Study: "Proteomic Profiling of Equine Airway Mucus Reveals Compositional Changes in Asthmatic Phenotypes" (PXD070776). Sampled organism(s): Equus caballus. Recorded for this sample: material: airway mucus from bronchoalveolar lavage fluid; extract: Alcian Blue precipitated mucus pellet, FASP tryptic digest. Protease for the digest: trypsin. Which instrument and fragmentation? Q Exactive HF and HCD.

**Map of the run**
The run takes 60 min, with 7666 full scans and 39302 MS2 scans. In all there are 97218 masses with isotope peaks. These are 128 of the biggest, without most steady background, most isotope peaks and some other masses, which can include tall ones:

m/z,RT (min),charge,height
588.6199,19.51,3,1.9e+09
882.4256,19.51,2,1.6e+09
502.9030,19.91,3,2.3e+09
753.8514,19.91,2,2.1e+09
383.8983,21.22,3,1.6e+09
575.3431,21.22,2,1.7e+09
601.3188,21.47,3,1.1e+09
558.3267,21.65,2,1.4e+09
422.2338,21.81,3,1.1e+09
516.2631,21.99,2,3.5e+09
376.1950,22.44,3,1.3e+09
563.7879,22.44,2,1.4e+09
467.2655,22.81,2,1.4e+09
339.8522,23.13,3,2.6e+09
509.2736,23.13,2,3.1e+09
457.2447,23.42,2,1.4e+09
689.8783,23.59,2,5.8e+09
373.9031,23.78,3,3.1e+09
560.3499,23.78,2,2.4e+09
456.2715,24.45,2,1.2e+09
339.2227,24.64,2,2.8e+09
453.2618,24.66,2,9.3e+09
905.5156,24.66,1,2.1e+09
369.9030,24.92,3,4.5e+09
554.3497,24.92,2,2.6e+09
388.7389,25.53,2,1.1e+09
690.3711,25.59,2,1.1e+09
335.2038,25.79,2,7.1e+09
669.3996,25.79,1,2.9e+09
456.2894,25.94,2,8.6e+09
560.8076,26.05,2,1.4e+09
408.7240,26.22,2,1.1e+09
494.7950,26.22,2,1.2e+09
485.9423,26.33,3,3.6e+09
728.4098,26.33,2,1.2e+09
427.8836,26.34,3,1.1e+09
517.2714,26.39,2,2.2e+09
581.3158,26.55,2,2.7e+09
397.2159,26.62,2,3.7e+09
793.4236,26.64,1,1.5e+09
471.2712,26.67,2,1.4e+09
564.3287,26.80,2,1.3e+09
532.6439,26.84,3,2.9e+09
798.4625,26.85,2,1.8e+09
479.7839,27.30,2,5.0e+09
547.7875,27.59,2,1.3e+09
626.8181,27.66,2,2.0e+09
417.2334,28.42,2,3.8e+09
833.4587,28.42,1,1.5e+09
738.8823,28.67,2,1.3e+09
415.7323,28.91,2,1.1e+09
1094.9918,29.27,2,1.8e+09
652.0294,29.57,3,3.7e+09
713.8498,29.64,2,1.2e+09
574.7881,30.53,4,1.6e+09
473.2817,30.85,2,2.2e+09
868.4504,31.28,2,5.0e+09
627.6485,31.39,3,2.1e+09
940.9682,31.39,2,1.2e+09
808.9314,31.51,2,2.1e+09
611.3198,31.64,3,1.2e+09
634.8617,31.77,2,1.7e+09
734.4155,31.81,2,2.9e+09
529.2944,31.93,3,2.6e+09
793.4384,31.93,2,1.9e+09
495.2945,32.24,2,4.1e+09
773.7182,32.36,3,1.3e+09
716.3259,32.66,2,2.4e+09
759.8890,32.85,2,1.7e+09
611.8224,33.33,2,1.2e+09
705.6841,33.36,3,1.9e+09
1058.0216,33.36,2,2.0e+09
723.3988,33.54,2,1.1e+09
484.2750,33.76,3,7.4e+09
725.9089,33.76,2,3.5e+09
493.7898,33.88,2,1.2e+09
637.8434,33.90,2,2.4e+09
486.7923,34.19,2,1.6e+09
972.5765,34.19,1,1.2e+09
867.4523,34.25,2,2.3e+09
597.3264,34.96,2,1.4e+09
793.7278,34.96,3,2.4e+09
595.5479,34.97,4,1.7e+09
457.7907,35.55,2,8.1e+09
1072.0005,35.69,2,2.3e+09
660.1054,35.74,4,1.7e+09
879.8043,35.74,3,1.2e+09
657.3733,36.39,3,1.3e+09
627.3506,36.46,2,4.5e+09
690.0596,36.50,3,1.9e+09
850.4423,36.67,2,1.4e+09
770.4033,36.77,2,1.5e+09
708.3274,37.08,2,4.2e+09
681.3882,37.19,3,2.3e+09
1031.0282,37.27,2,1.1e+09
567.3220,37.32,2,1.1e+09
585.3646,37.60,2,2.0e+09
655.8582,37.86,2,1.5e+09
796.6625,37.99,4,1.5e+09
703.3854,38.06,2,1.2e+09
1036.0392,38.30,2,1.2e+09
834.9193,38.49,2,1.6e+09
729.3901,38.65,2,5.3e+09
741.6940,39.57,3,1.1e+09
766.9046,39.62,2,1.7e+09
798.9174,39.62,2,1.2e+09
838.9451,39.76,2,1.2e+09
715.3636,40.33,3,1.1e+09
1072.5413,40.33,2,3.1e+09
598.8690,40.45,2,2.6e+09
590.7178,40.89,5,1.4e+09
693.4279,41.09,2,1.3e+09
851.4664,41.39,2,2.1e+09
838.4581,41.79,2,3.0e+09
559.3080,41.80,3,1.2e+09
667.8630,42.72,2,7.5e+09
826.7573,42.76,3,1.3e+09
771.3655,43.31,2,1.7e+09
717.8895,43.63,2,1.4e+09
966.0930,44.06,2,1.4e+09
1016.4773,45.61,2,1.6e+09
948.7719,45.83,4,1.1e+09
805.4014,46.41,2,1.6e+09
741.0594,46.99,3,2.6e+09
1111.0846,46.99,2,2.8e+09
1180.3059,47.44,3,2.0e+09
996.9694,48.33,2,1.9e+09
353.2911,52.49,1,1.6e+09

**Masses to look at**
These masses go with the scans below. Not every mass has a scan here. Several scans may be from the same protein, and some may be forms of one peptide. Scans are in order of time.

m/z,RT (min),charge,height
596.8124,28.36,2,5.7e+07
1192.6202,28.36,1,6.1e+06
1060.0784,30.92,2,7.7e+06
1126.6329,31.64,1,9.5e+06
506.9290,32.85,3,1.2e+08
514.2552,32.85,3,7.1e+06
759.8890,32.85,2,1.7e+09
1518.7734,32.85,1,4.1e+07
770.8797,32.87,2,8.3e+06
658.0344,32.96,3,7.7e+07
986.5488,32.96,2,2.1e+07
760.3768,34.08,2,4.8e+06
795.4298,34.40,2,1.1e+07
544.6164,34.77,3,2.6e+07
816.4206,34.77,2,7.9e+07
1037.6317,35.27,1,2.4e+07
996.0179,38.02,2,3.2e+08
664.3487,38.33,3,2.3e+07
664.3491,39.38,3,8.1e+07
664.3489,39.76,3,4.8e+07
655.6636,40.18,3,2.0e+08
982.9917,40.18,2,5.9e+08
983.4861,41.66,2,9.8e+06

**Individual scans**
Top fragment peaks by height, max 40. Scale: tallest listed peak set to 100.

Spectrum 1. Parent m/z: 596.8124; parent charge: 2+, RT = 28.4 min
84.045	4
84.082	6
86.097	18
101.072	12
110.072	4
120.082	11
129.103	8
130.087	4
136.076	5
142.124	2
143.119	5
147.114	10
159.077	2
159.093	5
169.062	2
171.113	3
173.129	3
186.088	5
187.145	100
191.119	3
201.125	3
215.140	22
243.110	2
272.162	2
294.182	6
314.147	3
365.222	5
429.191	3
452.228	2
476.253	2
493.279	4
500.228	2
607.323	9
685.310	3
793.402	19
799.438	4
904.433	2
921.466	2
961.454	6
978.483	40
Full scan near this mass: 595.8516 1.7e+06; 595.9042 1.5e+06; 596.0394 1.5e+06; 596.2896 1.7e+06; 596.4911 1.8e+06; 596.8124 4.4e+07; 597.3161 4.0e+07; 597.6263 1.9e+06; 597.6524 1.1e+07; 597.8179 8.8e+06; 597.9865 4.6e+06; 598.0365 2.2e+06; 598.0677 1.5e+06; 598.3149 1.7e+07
Fragment ions:
- 147.114: y1
- 294.182: y2
- 365.222: y3
- 493.279: y4
- 607.323: y5
- 793.402: y6
- 921.466: y7
- 978.483: y8
- 215.140: b2
- 272.162: b3
- 129.103: y1-H2O
- 130.087: y1-NH3
- 476.253: y4-NH3
- 904.433: y7-NH3
- 961.454: y8-NH3
- 187.145: a2
- 143.119: int LG-CO
- 171.113: int LG
- 186.088: int GQ
- 243.110: int NQ
- 314.147: int NQA
- 429.191: int QWN
- 500.228: int WNQA
- 84.045: Q-NH3 immonium
- 84.082: K-NH3 immonium
- 86.097: L/I immonium
- 101.072: Q immonium
- 120.082: F immonium
- 159.093: W immonium
Candidates:
#1 TLGQWNQAFK: near certain, 99%

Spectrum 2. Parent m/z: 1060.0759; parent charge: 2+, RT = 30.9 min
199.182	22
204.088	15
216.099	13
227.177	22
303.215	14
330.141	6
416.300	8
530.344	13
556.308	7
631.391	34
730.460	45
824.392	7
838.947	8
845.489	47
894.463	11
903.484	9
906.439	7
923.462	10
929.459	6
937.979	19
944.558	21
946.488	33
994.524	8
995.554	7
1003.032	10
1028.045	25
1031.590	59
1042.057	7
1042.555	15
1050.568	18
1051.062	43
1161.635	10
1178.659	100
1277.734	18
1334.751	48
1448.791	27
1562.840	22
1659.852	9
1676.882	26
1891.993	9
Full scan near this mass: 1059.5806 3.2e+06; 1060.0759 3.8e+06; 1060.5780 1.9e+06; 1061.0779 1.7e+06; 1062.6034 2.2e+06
Fragment ions:
- 303.215: y2
- 416.300: y3
- 530.344: y4
- 631.391: y5
- 730.460: y6
- 845.489: y7
- 944.558: y8
- 1031.590: y9
- 1178.659: y10
- 1277.734: y11
- 1334.751: y12
- 1448.791: y13
- 1562.840: y14
- 1676.882: y15
- 838.947: y15^2
- 946.488: y17^2
- 1003.032: y18^2
- 227.177: b2
- 556.308: b5
- 1161.635: y10-NH3
- 1659.852: y15-NH3
- 894.463: y16-NH3^2
- 937.979: y17-NH3^2
- 994.524: y18-NH3^2
- 824.392: b8-NH3
- 923.462: b9-NH3
- 199.182: a2
- 1050.568: parent-H2O^2
- 1051.062: parent-NH3^2
- 216.099: int SQ
- 330.141: int SQN
Candidates:
#1 ILSQNNNGVFSVDVTNLRK selected as M+1: near certain, 99%

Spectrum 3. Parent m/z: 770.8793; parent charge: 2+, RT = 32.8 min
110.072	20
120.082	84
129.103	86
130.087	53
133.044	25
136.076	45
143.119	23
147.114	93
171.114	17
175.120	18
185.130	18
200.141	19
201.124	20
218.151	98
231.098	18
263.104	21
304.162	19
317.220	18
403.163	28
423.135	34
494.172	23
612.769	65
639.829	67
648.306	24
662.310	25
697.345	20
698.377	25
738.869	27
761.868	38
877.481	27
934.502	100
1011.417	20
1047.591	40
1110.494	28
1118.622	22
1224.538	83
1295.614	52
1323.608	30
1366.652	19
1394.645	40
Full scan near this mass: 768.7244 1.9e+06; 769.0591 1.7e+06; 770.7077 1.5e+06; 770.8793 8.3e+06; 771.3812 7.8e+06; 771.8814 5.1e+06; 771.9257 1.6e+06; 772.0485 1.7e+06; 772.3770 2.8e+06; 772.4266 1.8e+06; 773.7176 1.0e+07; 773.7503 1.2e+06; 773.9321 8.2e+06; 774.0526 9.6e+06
Fragment ions:
- 147.114: y1
- 218.151: y2
- 317.220: y3
- 877.481: y8
- 934.502: y9
- 1047.591: y10
- 1118.622: y11
- 639.829: y12^2
- 697.345: y13^2
- 263.104: b2
- 423.135: b3
- 494.172: b4
- 1011.417: b9
- 1110.494: b10
- 1224.538: b11
- 1323.608: b12
- 1394.645: b13
- 129.103: y1-H2O
- 130.087: y1-NH3
- 200.141: y2-H2O
- 201.124: y2-NH3
- 1295.614: a12
- 1366.652: a13
- 761.868: parent-H2O^2
- 143.119: int LG-CO
- 171.114: int LG
- 185.130: int AL
- 120.082: F immonium
- 133.044: C(cam) immonium
Candidates:
#1 FDC[Carbamidomethyl]ALGPEVVNVAK with a sodium ion in place of a proton (+21.982 Da) (unlocalised): very likely, 90%

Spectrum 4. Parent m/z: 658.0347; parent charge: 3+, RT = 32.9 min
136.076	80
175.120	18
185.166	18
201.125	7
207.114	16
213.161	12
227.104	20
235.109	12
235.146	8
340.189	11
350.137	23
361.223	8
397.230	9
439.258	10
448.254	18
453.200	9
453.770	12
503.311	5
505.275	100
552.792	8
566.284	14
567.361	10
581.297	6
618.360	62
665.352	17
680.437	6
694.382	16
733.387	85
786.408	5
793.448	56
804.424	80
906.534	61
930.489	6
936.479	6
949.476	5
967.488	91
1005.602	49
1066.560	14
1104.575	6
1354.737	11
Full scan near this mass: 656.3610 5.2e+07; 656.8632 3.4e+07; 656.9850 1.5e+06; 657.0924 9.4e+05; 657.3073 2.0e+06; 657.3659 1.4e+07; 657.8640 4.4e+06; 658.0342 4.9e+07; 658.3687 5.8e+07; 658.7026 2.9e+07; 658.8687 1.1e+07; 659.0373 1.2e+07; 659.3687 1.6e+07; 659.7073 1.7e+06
Fragment ions:
- 175.120: y1
- 361.223: y3
- 448.254: y4
- 505.275: y5
- 618.360: y6
- 733.387: y7
- 804.424: y8
- 967.488: y9
- 1066.560: y10
- 213.161: b2
- 793.448: b7
- 397.230: b7^2
- 906.534: b8
- 453.770: b8^2
- 1005.602: b9
- 1354.737: b12
- 786.408: y8-H2O
- 949.476: y9-H2O
- 185.166: a2
- 207.114: int YA-CO
- 227.104: int PE
- 235.109: int YA
- 340.189: int PEL
- 350.137: int YAD
- 439.258: int PELV
- 453.200: int PEPE
- 566.284: int PEPEL
- 665.352: int PEPELV
- 136.076: Y immonium
Candidates:
#1 VLKPEPELVYADLGSSVR: near certain, 99%

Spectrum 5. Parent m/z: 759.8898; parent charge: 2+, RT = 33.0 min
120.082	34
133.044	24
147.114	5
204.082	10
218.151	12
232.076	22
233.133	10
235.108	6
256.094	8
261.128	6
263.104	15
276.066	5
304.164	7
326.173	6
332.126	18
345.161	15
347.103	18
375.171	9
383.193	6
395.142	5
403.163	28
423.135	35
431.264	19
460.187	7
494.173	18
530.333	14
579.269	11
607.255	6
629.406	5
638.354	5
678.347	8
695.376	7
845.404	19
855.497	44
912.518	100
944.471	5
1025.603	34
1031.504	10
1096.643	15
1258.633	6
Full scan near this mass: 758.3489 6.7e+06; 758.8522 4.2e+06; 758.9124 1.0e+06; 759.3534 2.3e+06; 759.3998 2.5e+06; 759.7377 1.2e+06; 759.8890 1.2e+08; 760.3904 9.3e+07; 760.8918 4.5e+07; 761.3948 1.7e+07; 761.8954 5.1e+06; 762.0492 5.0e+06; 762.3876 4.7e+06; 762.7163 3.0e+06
Relative to scan 3, the neutral mass is about 21.98 Da lighter. The peaks in common include scan 3's b2, b3, b4, y1 and y2. Shifted by that mass: scan 3's y8 to 855.497, y9 to 912.518, y10 to 1025.603, y11 to 1096.643.
Fragment ions:
- 147.114: y1
- 218.151: y2
- 431.264: y4
- 530.333: y5
- 629.406: y6
- 855.497: y8
- 912.518: y9
- 1025.603: y10
- 1096.643: y11
- 263.104: b2
- 423.135: b3
- 494.173: b4
- 607.255: b5
- 235.108: a2
- 395.142: a3
- 204.082: int C[Carbamidomethyl]A-CO
- 232.076: int C[Carbamidomethyl]A
- 276.066: int DC[Carbamidomethyl]
- 326.173: int PEV
- 345.161: int C[Carbamidomethyl]AL
- 347.103: int DC[Carbamidomethyl]A
- 383.193: int GPEV
- 460.187: int DC[Carbamidomethyl]AL
- 638.354: int PEVVNV
- 120.082: F immonium
- 133.044: C(cam) immonium
Candidates:
#1 FDC[Carbamidomethyl]ALGPEVVNVAK: near certain, 99%

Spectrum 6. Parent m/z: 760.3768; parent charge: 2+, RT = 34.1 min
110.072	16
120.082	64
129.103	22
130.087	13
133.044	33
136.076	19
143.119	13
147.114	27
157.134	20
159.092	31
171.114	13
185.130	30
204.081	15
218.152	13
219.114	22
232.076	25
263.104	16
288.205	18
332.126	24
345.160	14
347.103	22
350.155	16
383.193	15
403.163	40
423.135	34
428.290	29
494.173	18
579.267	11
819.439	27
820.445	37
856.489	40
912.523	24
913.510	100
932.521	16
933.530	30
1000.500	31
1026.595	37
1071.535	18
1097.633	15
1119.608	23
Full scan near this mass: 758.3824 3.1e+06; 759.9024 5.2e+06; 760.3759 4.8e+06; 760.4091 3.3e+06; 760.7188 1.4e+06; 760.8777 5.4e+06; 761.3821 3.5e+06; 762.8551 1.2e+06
Compared with scan 5, this peptide measures about 0.97 Da heavier. The peaks in common include that scan's b2, b3, b4, y1 and y2. Moved by the same mass: scan 5's y8 to 856.489, y9 to 913.510, y10 to 1026.595, y11 to 1097.633.
Fragment ions:
- 147.114: y1
- 218.152: y2
- 856.489: y8
- 913.510: y9
- 1026.595: y10
- 1097.633: y11
- 263.104: b2
- 423.135: b3
- 494.173: b4
- 129.103: y1-H2O
- 130.087: y1-NH3
- 345.160: int C[Carbamidomethyl]AL
- 347.103: int DC[Carbamidomethyl]A
- 383.193: int GPEV
- 120.082: F immonium
- 133.044: C(cam) immonium
Candidates:
#1 FDC[Carbamidomethyl]ALGPEVVN[Deamidated]VAK: very likely, 85%
#2 something unlisted: long shot, 15%

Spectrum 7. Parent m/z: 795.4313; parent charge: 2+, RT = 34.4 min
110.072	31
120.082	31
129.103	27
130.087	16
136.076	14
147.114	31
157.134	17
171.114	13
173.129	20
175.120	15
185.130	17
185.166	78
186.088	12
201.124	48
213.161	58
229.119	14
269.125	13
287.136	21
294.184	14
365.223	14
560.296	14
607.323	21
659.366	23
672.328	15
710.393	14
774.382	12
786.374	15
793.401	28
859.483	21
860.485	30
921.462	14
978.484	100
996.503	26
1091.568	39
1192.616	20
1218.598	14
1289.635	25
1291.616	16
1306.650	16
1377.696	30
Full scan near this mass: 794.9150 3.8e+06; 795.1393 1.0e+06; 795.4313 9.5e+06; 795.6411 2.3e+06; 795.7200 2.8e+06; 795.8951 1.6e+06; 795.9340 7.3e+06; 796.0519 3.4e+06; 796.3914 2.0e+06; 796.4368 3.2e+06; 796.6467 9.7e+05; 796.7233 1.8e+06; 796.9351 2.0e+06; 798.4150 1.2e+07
Compared with scan 1, this peptide measures about 397.24 Da heavier. The peaks in common include scan 1's y1, y2, y3, y5, y6, y7 and y8.
Fragment ions:
- 147.114: y1
- 294.184: y2
- 365.223: y3
- 607.323: y5
- 793.401: y6
- 921.462: y7
- 978.484: y8
- 1091.568: y9
- 1192.616: y10
- 1306.650: y11
- 1377.696: y12
- 213.161: b2
- 129.103: y1-H2O
- 130.087: y1-NH3
- 1289.635: y11-NH3
- 185.166: a2
- 171.114: int VA
- 186.088: int AN
- 269.125: int ANT-H2O
- 287.136: int ANT
- 120.082: F immonium
Candidates:
#1 LVANTLGQWNQAFK: near certain, 99%

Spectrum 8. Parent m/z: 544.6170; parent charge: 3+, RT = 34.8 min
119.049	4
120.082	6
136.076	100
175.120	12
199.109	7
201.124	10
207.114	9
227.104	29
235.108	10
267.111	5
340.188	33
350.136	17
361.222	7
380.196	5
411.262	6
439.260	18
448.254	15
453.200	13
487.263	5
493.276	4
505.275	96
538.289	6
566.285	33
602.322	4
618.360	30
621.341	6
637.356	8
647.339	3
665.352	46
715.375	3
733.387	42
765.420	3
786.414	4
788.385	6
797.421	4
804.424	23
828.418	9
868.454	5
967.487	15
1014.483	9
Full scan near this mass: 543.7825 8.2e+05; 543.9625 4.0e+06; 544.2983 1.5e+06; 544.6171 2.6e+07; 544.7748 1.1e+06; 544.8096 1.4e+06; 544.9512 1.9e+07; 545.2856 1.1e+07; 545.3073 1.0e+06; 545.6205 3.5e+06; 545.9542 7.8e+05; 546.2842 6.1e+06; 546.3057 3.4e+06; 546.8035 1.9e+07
Against scan 4, the neutral mass is about 340.25 Da lighter. Recurring here: that scan's y1, y3, y4, y5, y6, y7, y8 and y9. Shifted by that mass: that scan's b7 to 453.200 (b4 here), b8 to 566.285 (b5 here), b9 to 665.352 (b6 here), b12 to 1014.483 (b9 here).
Fragment ions:
- 175.120: y1
- 361.222: y3
- 448.254: y4
- 505.275: y5
- 618.360: y6
- 733.387: y7
- 804.424: y8
- 967.487: y9
- 227.104: b2
- 453.200: b4
- 566.285: b5
- 665.352: b6
- 828.418: b7
- 1014.483: b9
- 487.263: y5-H2O
- 715.375: y7-H2O
- 786.414: y8-H2O
- 647.339: b6-H2O
- 199.109: a2
- 538.289: a5
- 637.356: a6
- 207.114: int YA-CO
- 235.108: int YA
- 340.188: int PEL
- 350.136: int YAD
- 439.260: int PELV
- 602.322: int PELVY
- 136.076: Y immonium
Candidates:
#1 PEPELVYADLGSSVR: near certain, 99%

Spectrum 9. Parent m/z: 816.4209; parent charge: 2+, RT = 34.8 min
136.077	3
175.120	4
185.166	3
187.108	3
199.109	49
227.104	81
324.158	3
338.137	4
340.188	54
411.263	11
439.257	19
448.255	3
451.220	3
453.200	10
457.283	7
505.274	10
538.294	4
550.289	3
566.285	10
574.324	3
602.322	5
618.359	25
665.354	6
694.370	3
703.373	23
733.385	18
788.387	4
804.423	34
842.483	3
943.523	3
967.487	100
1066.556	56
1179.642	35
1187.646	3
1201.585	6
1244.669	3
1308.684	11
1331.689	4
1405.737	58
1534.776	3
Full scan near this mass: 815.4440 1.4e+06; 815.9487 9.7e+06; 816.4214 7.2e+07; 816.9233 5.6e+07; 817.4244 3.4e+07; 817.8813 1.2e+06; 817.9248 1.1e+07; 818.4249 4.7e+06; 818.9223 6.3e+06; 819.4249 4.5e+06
The same neutral mass as scan 8, in a different charge state and at about the same time. Shared peaks include that scan's b6, y1, y4, y5, y6, y7, y8 and y9.
Fragment ions:
- 175.120: y1
- 448.255: y4
- 505.274: y5
- 618.359: y6
- 733.385: y7
- 804.423: y8
- 967.487: y9
- 1066.556: y10
- 1179.642: y11
- 1308.684: y12
- 1405.737: y13
- 703.373: y13^2
- 1534.776: y14
- 227.104: b2
- 324.158: b3
- 453.200: b4
- 566.285: b5
- 665.354: b6
- 694.370: y13-H2O^2
- 199.109: a2
- 187.108: int SV
- 340.188: int PEL
- 439.257: int PELV
- 602.322: int PELVY
- 136.077: Y immonium
Candidates:
#1 PEPELVYADLGSSVR: near certain, 99%

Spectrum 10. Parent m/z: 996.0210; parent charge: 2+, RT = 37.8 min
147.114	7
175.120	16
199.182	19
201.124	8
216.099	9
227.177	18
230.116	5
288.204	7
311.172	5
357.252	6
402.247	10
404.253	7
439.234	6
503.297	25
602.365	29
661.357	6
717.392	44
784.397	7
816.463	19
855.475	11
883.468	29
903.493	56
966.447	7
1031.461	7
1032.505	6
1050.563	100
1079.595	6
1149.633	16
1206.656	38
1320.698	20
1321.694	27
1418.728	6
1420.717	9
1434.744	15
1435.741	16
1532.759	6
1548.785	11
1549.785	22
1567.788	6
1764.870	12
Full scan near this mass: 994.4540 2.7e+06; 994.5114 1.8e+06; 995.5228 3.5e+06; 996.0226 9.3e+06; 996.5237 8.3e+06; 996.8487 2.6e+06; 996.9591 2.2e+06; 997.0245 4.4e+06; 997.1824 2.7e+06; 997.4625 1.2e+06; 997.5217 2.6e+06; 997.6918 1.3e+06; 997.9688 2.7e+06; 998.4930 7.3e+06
Fragment ions:
- 175.120: y1
- 288.204: y2
- 402.247: y3
- 503.297: y4
- 602.365: y5
- 717.392: y6
- 816.463: y7
- 903.493: y8
- 1050.563: y9
- 1149.633: y10
- 1206.656: y11
- 1320.698: y12
- 1434.744: y13
- 1764.870: y16
- 227.177: b2
- 199.182: a2
- 201.124: int LS
- 216.099: int SQ
- 1321.694: y12 isotope
- 1435.741: y13 isotope
Candidates:
#1 ILSQN[Deamidated]NNGVFSVDVTNLR: long shot, 35%
#2 ILSQNNN[Deamidated]GVFSVDVTNLR: long shot, 25%
#3 ILSQNNNGVFSVDVTNLR selected as M+1: long shot, 10%
#4 ILSQ[Deamidated]NNNGVFSVDVTNLR: long shot, 10%

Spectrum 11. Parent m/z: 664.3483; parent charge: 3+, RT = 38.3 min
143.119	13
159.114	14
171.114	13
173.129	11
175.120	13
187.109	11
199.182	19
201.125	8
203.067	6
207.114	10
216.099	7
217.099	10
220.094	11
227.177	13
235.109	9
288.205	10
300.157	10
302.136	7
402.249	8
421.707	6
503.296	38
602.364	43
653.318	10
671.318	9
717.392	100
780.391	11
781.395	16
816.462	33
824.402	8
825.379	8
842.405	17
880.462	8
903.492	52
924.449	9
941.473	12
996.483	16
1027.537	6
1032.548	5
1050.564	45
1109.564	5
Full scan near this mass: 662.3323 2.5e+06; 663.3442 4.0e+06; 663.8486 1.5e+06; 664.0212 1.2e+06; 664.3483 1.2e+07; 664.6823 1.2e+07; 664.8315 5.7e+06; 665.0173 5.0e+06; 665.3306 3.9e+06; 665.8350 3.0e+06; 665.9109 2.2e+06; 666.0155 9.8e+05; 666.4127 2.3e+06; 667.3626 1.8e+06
Fragment ions:
- 175.120: y1
- 288.205: y2
- 402.249: y3
- 503.296: y4
- 602.364: y5
- 717.392: y6
- 816.462: y7
- 903.492: y8
- 1050.564: y9
- 227.177: b2
- 842.405: b8
- 941.473: b9
- 1032.548: y9-H2O
- 825.379: b8-NH3
- 924.449: b9-NH3
- 199.182: a2
- 159.114: int SV-CO
- 173.129: int LS-CO
- 187.109: int SV
- 201.125: int LS
- 207.114: int FS-CO
- 216.099: int SQ
- 217.099: int FS-H2O
- 235.109: int FS
- 302.136: int SVD
Candidates:
#1 ILSQNNN[Deamidated]GVFSVDVTNLR: toss-up, 40%
#2 ILSQNN[Deamidated]NGVFSVDVTNLR: long shot, 25%
#3 ILSQN[Deamidated]NNGVFSVDVTNLR: long shot, 25%
#4 ILSQ[Deamidated]NNNGVFSVDVTNLR: long shot, 5%
The doubt is over which residue is modified.

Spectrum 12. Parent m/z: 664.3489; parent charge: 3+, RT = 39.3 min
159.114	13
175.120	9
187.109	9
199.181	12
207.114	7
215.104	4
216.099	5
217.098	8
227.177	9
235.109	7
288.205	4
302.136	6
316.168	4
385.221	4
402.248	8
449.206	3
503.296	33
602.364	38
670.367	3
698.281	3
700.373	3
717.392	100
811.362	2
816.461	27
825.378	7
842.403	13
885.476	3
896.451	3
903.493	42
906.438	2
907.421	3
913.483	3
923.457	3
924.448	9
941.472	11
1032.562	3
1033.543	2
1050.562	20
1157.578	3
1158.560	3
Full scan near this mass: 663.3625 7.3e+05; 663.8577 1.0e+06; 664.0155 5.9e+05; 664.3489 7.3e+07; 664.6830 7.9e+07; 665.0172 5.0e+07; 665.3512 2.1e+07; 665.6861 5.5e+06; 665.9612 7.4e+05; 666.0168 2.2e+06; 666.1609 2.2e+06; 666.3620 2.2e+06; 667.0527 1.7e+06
Fragment ions:
- 175.120: y1
- 288.205: y2
- 402.248: y3
- 503.296: y4
- 602.364: y5
- 717.392: y6
- 816.461: y7
- 903.493: y8
- 1050.562: y9
- 227.177: b2
- 842.403: b8
- 941.472: b9
- 385.221: y3-NH3
- 885.476: y8-H2O
- 1033.543: y9-NH3
- 825.378: b8-NH3
- 923.457: b9-H2O
- 924.448: b9-NH3
- 199.181: a2
- 913.483: a9
- 159.114: int SV-CO
- 187.109: int SV
- 207.114: int FS-CO
- 215.104: int VD
- 216.099: int SQ
- 217.098: int FS-H2O
- 235.109: int FS
- 302.136: int SVD
- 449.206: int FSVD
Candidates:
#1 ILSQNNN[Deamidated]GVFSVDVTNLR: toss-up, 50%
#2 ILSQN[Deamidated]NNGVFSVDVTNLR: long shot, 20%
#3 ILSQNN[Deamidated]NGVFSVDVTNLR: long shot, 20%
#4 ILSQ[Deamidated]NNNGVFSVDVTNLR: long shot, 5%
The doubt is over which residue is modified.

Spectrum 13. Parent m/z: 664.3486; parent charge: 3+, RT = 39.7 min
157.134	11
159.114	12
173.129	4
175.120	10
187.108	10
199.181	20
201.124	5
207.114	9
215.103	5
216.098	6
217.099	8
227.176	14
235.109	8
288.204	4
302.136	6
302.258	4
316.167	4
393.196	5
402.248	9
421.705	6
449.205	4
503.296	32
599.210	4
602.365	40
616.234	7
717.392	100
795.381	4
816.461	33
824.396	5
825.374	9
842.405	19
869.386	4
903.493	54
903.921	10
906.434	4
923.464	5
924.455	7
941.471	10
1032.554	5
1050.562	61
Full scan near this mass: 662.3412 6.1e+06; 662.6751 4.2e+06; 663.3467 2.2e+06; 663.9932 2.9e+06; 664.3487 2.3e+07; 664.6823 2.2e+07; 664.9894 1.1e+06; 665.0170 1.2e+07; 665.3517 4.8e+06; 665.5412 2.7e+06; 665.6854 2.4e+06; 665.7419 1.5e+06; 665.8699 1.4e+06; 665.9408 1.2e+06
Fragment ions:
- 175.120: y1
- 288.204: y2
- 402.248: y3
- 503.296: y4
- 602.365: y5
- 717.392: y6
- 816.461: y7
- 903.493: y8
- 1050.562: y9
- 227.176: b2
- 842.405: b8
- 941.471: b9
- 1032.554: y9-H2O
- 824.396: b8-H2O
- 825.374: b8-NH3
- 923.464: b9-H2O
- 199.181: a2
- 159.114: int SV-CO
- 173.129: int LS-CO
- 187.108: int SV
- 201.124: int LS
- 207.114: int FS-CO
- 215.103: int VD
- 216.098: int SQ
- 217.099: int FS-H2O
- 235.109: int FS
- 302.136: int SVD
- 449.205: int FSVD
Candidates:
#1 ILSQN[Deamidated]NNGVFSVDVTNLR: long shot, 35%
#2 ILSQNNN[Deamidated]GVFSVDVTNLR: long shot, 25%
#3 ILSQNN[Deamidated]NGVFSVDVTNLR: long shot, 25%
#4 ILSQ[Deamidated]NNNGVFSVDVTNLR: long shot, 10%
The doubt is over which residue is modified.

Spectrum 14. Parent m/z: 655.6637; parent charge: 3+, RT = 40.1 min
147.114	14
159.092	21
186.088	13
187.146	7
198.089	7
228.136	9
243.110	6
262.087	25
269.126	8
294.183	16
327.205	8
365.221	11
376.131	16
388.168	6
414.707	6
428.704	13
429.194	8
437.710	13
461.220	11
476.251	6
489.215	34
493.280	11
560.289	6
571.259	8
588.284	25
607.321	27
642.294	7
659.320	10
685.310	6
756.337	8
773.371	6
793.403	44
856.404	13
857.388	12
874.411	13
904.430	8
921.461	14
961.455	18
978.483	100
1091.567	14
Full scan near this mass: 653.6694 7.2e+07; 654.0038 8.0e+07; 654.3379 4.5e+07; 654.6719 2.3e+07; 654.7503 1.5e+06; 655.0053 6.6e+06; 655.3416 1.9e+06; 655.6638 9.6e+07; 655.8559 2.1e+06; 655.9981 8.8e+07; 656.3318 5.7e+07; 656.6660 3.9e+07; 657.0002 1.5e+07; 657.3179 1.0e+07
Compared with scan 7, the neutral mass is about 375.12 Da heavier. The peaks in common include that scan's y1, y2, y3, y5, y6, y7, y8 and y9. Shifted by that mass: scan 7's b2 to 588.284 (b5 here).
Fragment ions:
- 147.114: y1
- 294.183: y2
- 365.221: y3
- 493.280: y4
- 607.321: y5
- 793.403: y6
- 921.461: y7
- 978.483: y8
- 1091.567: y9
- 262.087: b2
- 376.131: b3
- 489.215: b4
- 588.284: b5
- 659.320: b6
- 773.371: b7
- 874.411: b8
- 476.251: y4-NH3
- 904.430: y7-NH3
- 961.455: y8-NH3
- 571.259: b5-NH3
- 642.294: b6-NH3
- 756.337: b7-NH3
- 856.404: b8-H2O
- 857.388: b8-NH3
- 461.220: a4
- 560.289: a5
- 186.088: int AN
- 228.136: int NL
- 243.110: int NQ
- 327.205: int NLV
- 388.168: int C[Carbamidomethyl]NL
- 429.194: int QWN
- 159.092: W immonium
Candidates:
#1 TC[Carbamidomethyl]NLVANTLGQWNQAFK: near certain, 99%

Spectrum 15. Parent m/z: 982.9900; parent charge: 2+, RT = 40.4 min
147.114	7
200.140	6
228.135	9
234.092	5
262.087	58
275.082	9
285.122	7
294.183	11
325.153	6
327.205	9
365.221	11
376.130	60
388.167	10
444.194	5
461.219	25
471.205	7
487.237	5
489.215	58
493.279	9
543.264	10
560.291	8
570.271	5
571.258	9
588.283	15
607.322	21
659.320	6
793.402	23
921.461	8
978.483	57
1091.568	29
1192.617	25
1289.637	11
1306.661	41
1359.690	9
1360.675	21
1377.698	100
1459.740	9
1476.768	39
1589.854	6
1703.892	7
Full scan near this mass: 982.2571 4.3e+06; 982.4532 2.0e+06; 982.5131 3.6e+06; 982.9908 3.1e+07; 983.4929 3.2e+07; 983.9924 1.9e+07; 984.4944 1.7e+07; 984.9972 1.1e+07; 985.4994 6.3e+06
The same neutral mass as scan 14, in a different charge state and at about the same time. The peaks in common include scan 14's y2, y3, y4, y5, y6, y7, y8 and y9.
Fragment ions:
- 147.114: y1
- 294.183: y2
- 365.221: y3
- 493.279: y4
- 607.322: y5
- 793.402: y6
- 921.461: y7
- 978.483: y8
- 1091.568: y9
- 1192.617: y10
- 1306.661: y11
- 1377.698: y12
- 1476.768: y13
- 1589.854: y14
- 1703.892: y15
- 262.087: b2
- 376.130: b3
- 489.215: b4
- 588.283: b5
- 659.320: b6
- 1289.637: y11-NH3
- 1359.690: y12-H2O
- 1360.675: y12-NH3
- 1459.740: y13-NH3
- 471.205: b4-H2O
- 570.271: b5-H2O
- 571.258: b5-NH3
- 234.092: a2
- 461.219: a4
- 560.291: a5
- 200.140: int NL-CO
- 228.135: int NL
- 275.082: int C[Carbamidomethyl]N
- 327.205: int NLV
- 388.167: int C[Carbamidomethyl]NL
- 487.237: int C[Carbamidomethyl]NLV
Candidates:
#1 TC[Carbamidomethyl]NLVANTLGQWNQAFK: near certain, 99%

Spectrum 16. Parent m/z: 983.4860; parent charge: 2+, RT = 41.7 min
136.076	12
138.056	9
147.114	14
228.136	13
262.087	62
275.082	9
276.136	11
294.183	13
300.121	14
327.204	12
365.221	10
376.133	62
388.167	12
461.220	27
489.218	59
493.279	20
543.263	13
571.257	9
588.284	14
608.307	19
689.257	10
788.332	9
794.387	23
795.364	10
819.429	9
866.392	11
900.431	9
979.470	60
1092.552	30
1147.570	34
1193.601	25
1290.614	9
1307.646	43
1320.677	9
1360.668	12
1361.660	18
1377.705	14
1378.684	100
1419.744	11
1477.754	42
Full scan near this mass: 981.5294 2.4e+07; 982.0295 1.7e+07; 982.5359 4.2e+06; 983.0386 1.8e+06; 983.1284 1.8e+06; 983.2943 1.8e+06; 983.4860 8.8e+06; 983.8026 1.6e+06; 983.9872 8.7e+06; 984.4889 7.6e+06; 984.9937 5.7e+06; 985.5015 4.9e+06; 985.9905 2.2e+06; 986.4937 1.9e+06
Compared with scan 14, the neutral mass is about 0.99 Da heavier. Recurring here: scan 14's b2, b3, b4, b5, y1, y2, y3 and y4. Moved by the same mass: that scan's y5 to 608.307, y6 to 794.387, y8 to 979.470, y9 to 1092.552.
Fragment ions:
- 147.114: y1
- 294.183: y2
- 365.221: y3
- 493.279: y4
- 608.307: y5
- 794.387: y6
- 979.470: y8
- 1092.552: y9
- 1193.601: y10
- 1307.646: y11
- 1378.684: y12
- 1477.754: y13
- 262.087: b2
- 376.133: b3
- 489.218: b4
- 588.284: b5
- 1290.614: y11-NH3
- 1360.668: y12-H2O
- 1361.660: y12-NH3
- 571.257: b5-NH3
- 461.220: a4
- 228.136: int NL
- 275.082: int C[Carbamidomethyl]N
- 327.204: int NLV
- 388.167: int C[Carbamidomethyl]NL
Candidates:
#1 TC[Carbamidomethyl]NLVANTLGQWN[Deamidated]QAFK: near certain, 98%

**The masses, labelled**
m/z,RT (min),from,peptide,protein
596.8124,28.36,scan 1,TLGQWNQAFK,PIGR
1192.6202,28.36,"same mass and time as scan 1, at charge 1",TLGQWNQAFK,PIGR
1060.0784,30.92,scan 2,ILSQNNNGVFSVDVTNLRK selected as M+1,PIGR
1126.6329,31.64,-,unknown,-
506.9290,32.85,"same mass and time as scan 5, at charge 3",FDC[Carbamidomethyl]ALGPEVVNVAK,PIGR
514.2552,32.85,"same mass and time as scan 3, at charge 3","FDC[Carbamidomethyl]ALGPEVVNVAK plus a sodium ion in place of a proton (+21.982 Da), site not determined",PIGR
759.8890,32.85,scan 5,FDC[Carbamidomethyl]ALGPEVVNVAK,PIGR
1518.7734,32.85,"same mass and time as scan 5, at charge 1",FDC[Carbamidomethyl]ALGPEVVNVAK,PIGR
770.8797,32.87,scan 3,FDC[Carbamidomethyl]ALGPEVVNVAK with a sodium ion in place of a proton (+21.982 Da); the site is not settled,PIGR
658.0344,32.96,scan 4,VLKPEPELVYADLGSSVR,PIGR
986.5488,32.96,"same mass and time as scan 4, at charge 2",VLKPEPELVYADLGSSVR,PIGR
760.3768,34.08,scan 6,FDC[Carbamidomethyl]ALGPEVVN[Deamidated]VAK,PIGR
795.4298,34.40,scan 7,LVANTLGQWNQAFK,PIGR
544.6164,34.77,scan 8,PEPELVYADLGSSVR,PIGR
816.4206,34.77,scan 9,PEPELVYADLGSSVR,PIGR
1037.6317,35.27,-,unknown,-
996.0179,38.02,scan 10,ILSQN[Deamidated]NNGVFSVDVTNLR (modification uncertain),PIGR
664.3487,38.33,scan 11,ILSQNNN[Deamidated]GVFSVDVTNLR (site uncertain),PIGR
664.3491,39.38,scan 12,ILSQNNN[Deamidated]GVFSVDVTNLR (site uncertain),PIGR
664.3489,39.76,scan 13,ILSQN[Deamidated]NNGVFSVDVTNLR (site uncertain),PIGR
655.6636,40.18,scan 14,TC[Carbamidomethyl]NLVANTLGQWNQAFK,PIGR
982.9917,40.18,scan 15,TC[Carbamidomethyl]NLVANTLGQWNQAFK,PIGR
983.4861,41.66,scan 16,TC[Carbamidomethyl]NLVANTLGQWN[Deamidated]QAFK,PIGR

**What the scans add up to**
- Scans 1, 2, 3, 4, 5, 6, 7, 8, 9, 10, 11, 12, 13, 14, 15 and 16: 8 peptides of Polymeric immunoglobulin receptor (PIGR, A0A9L0T780). These scans cover residues 338-369, 379-395 and 398-416 of its 862 residues.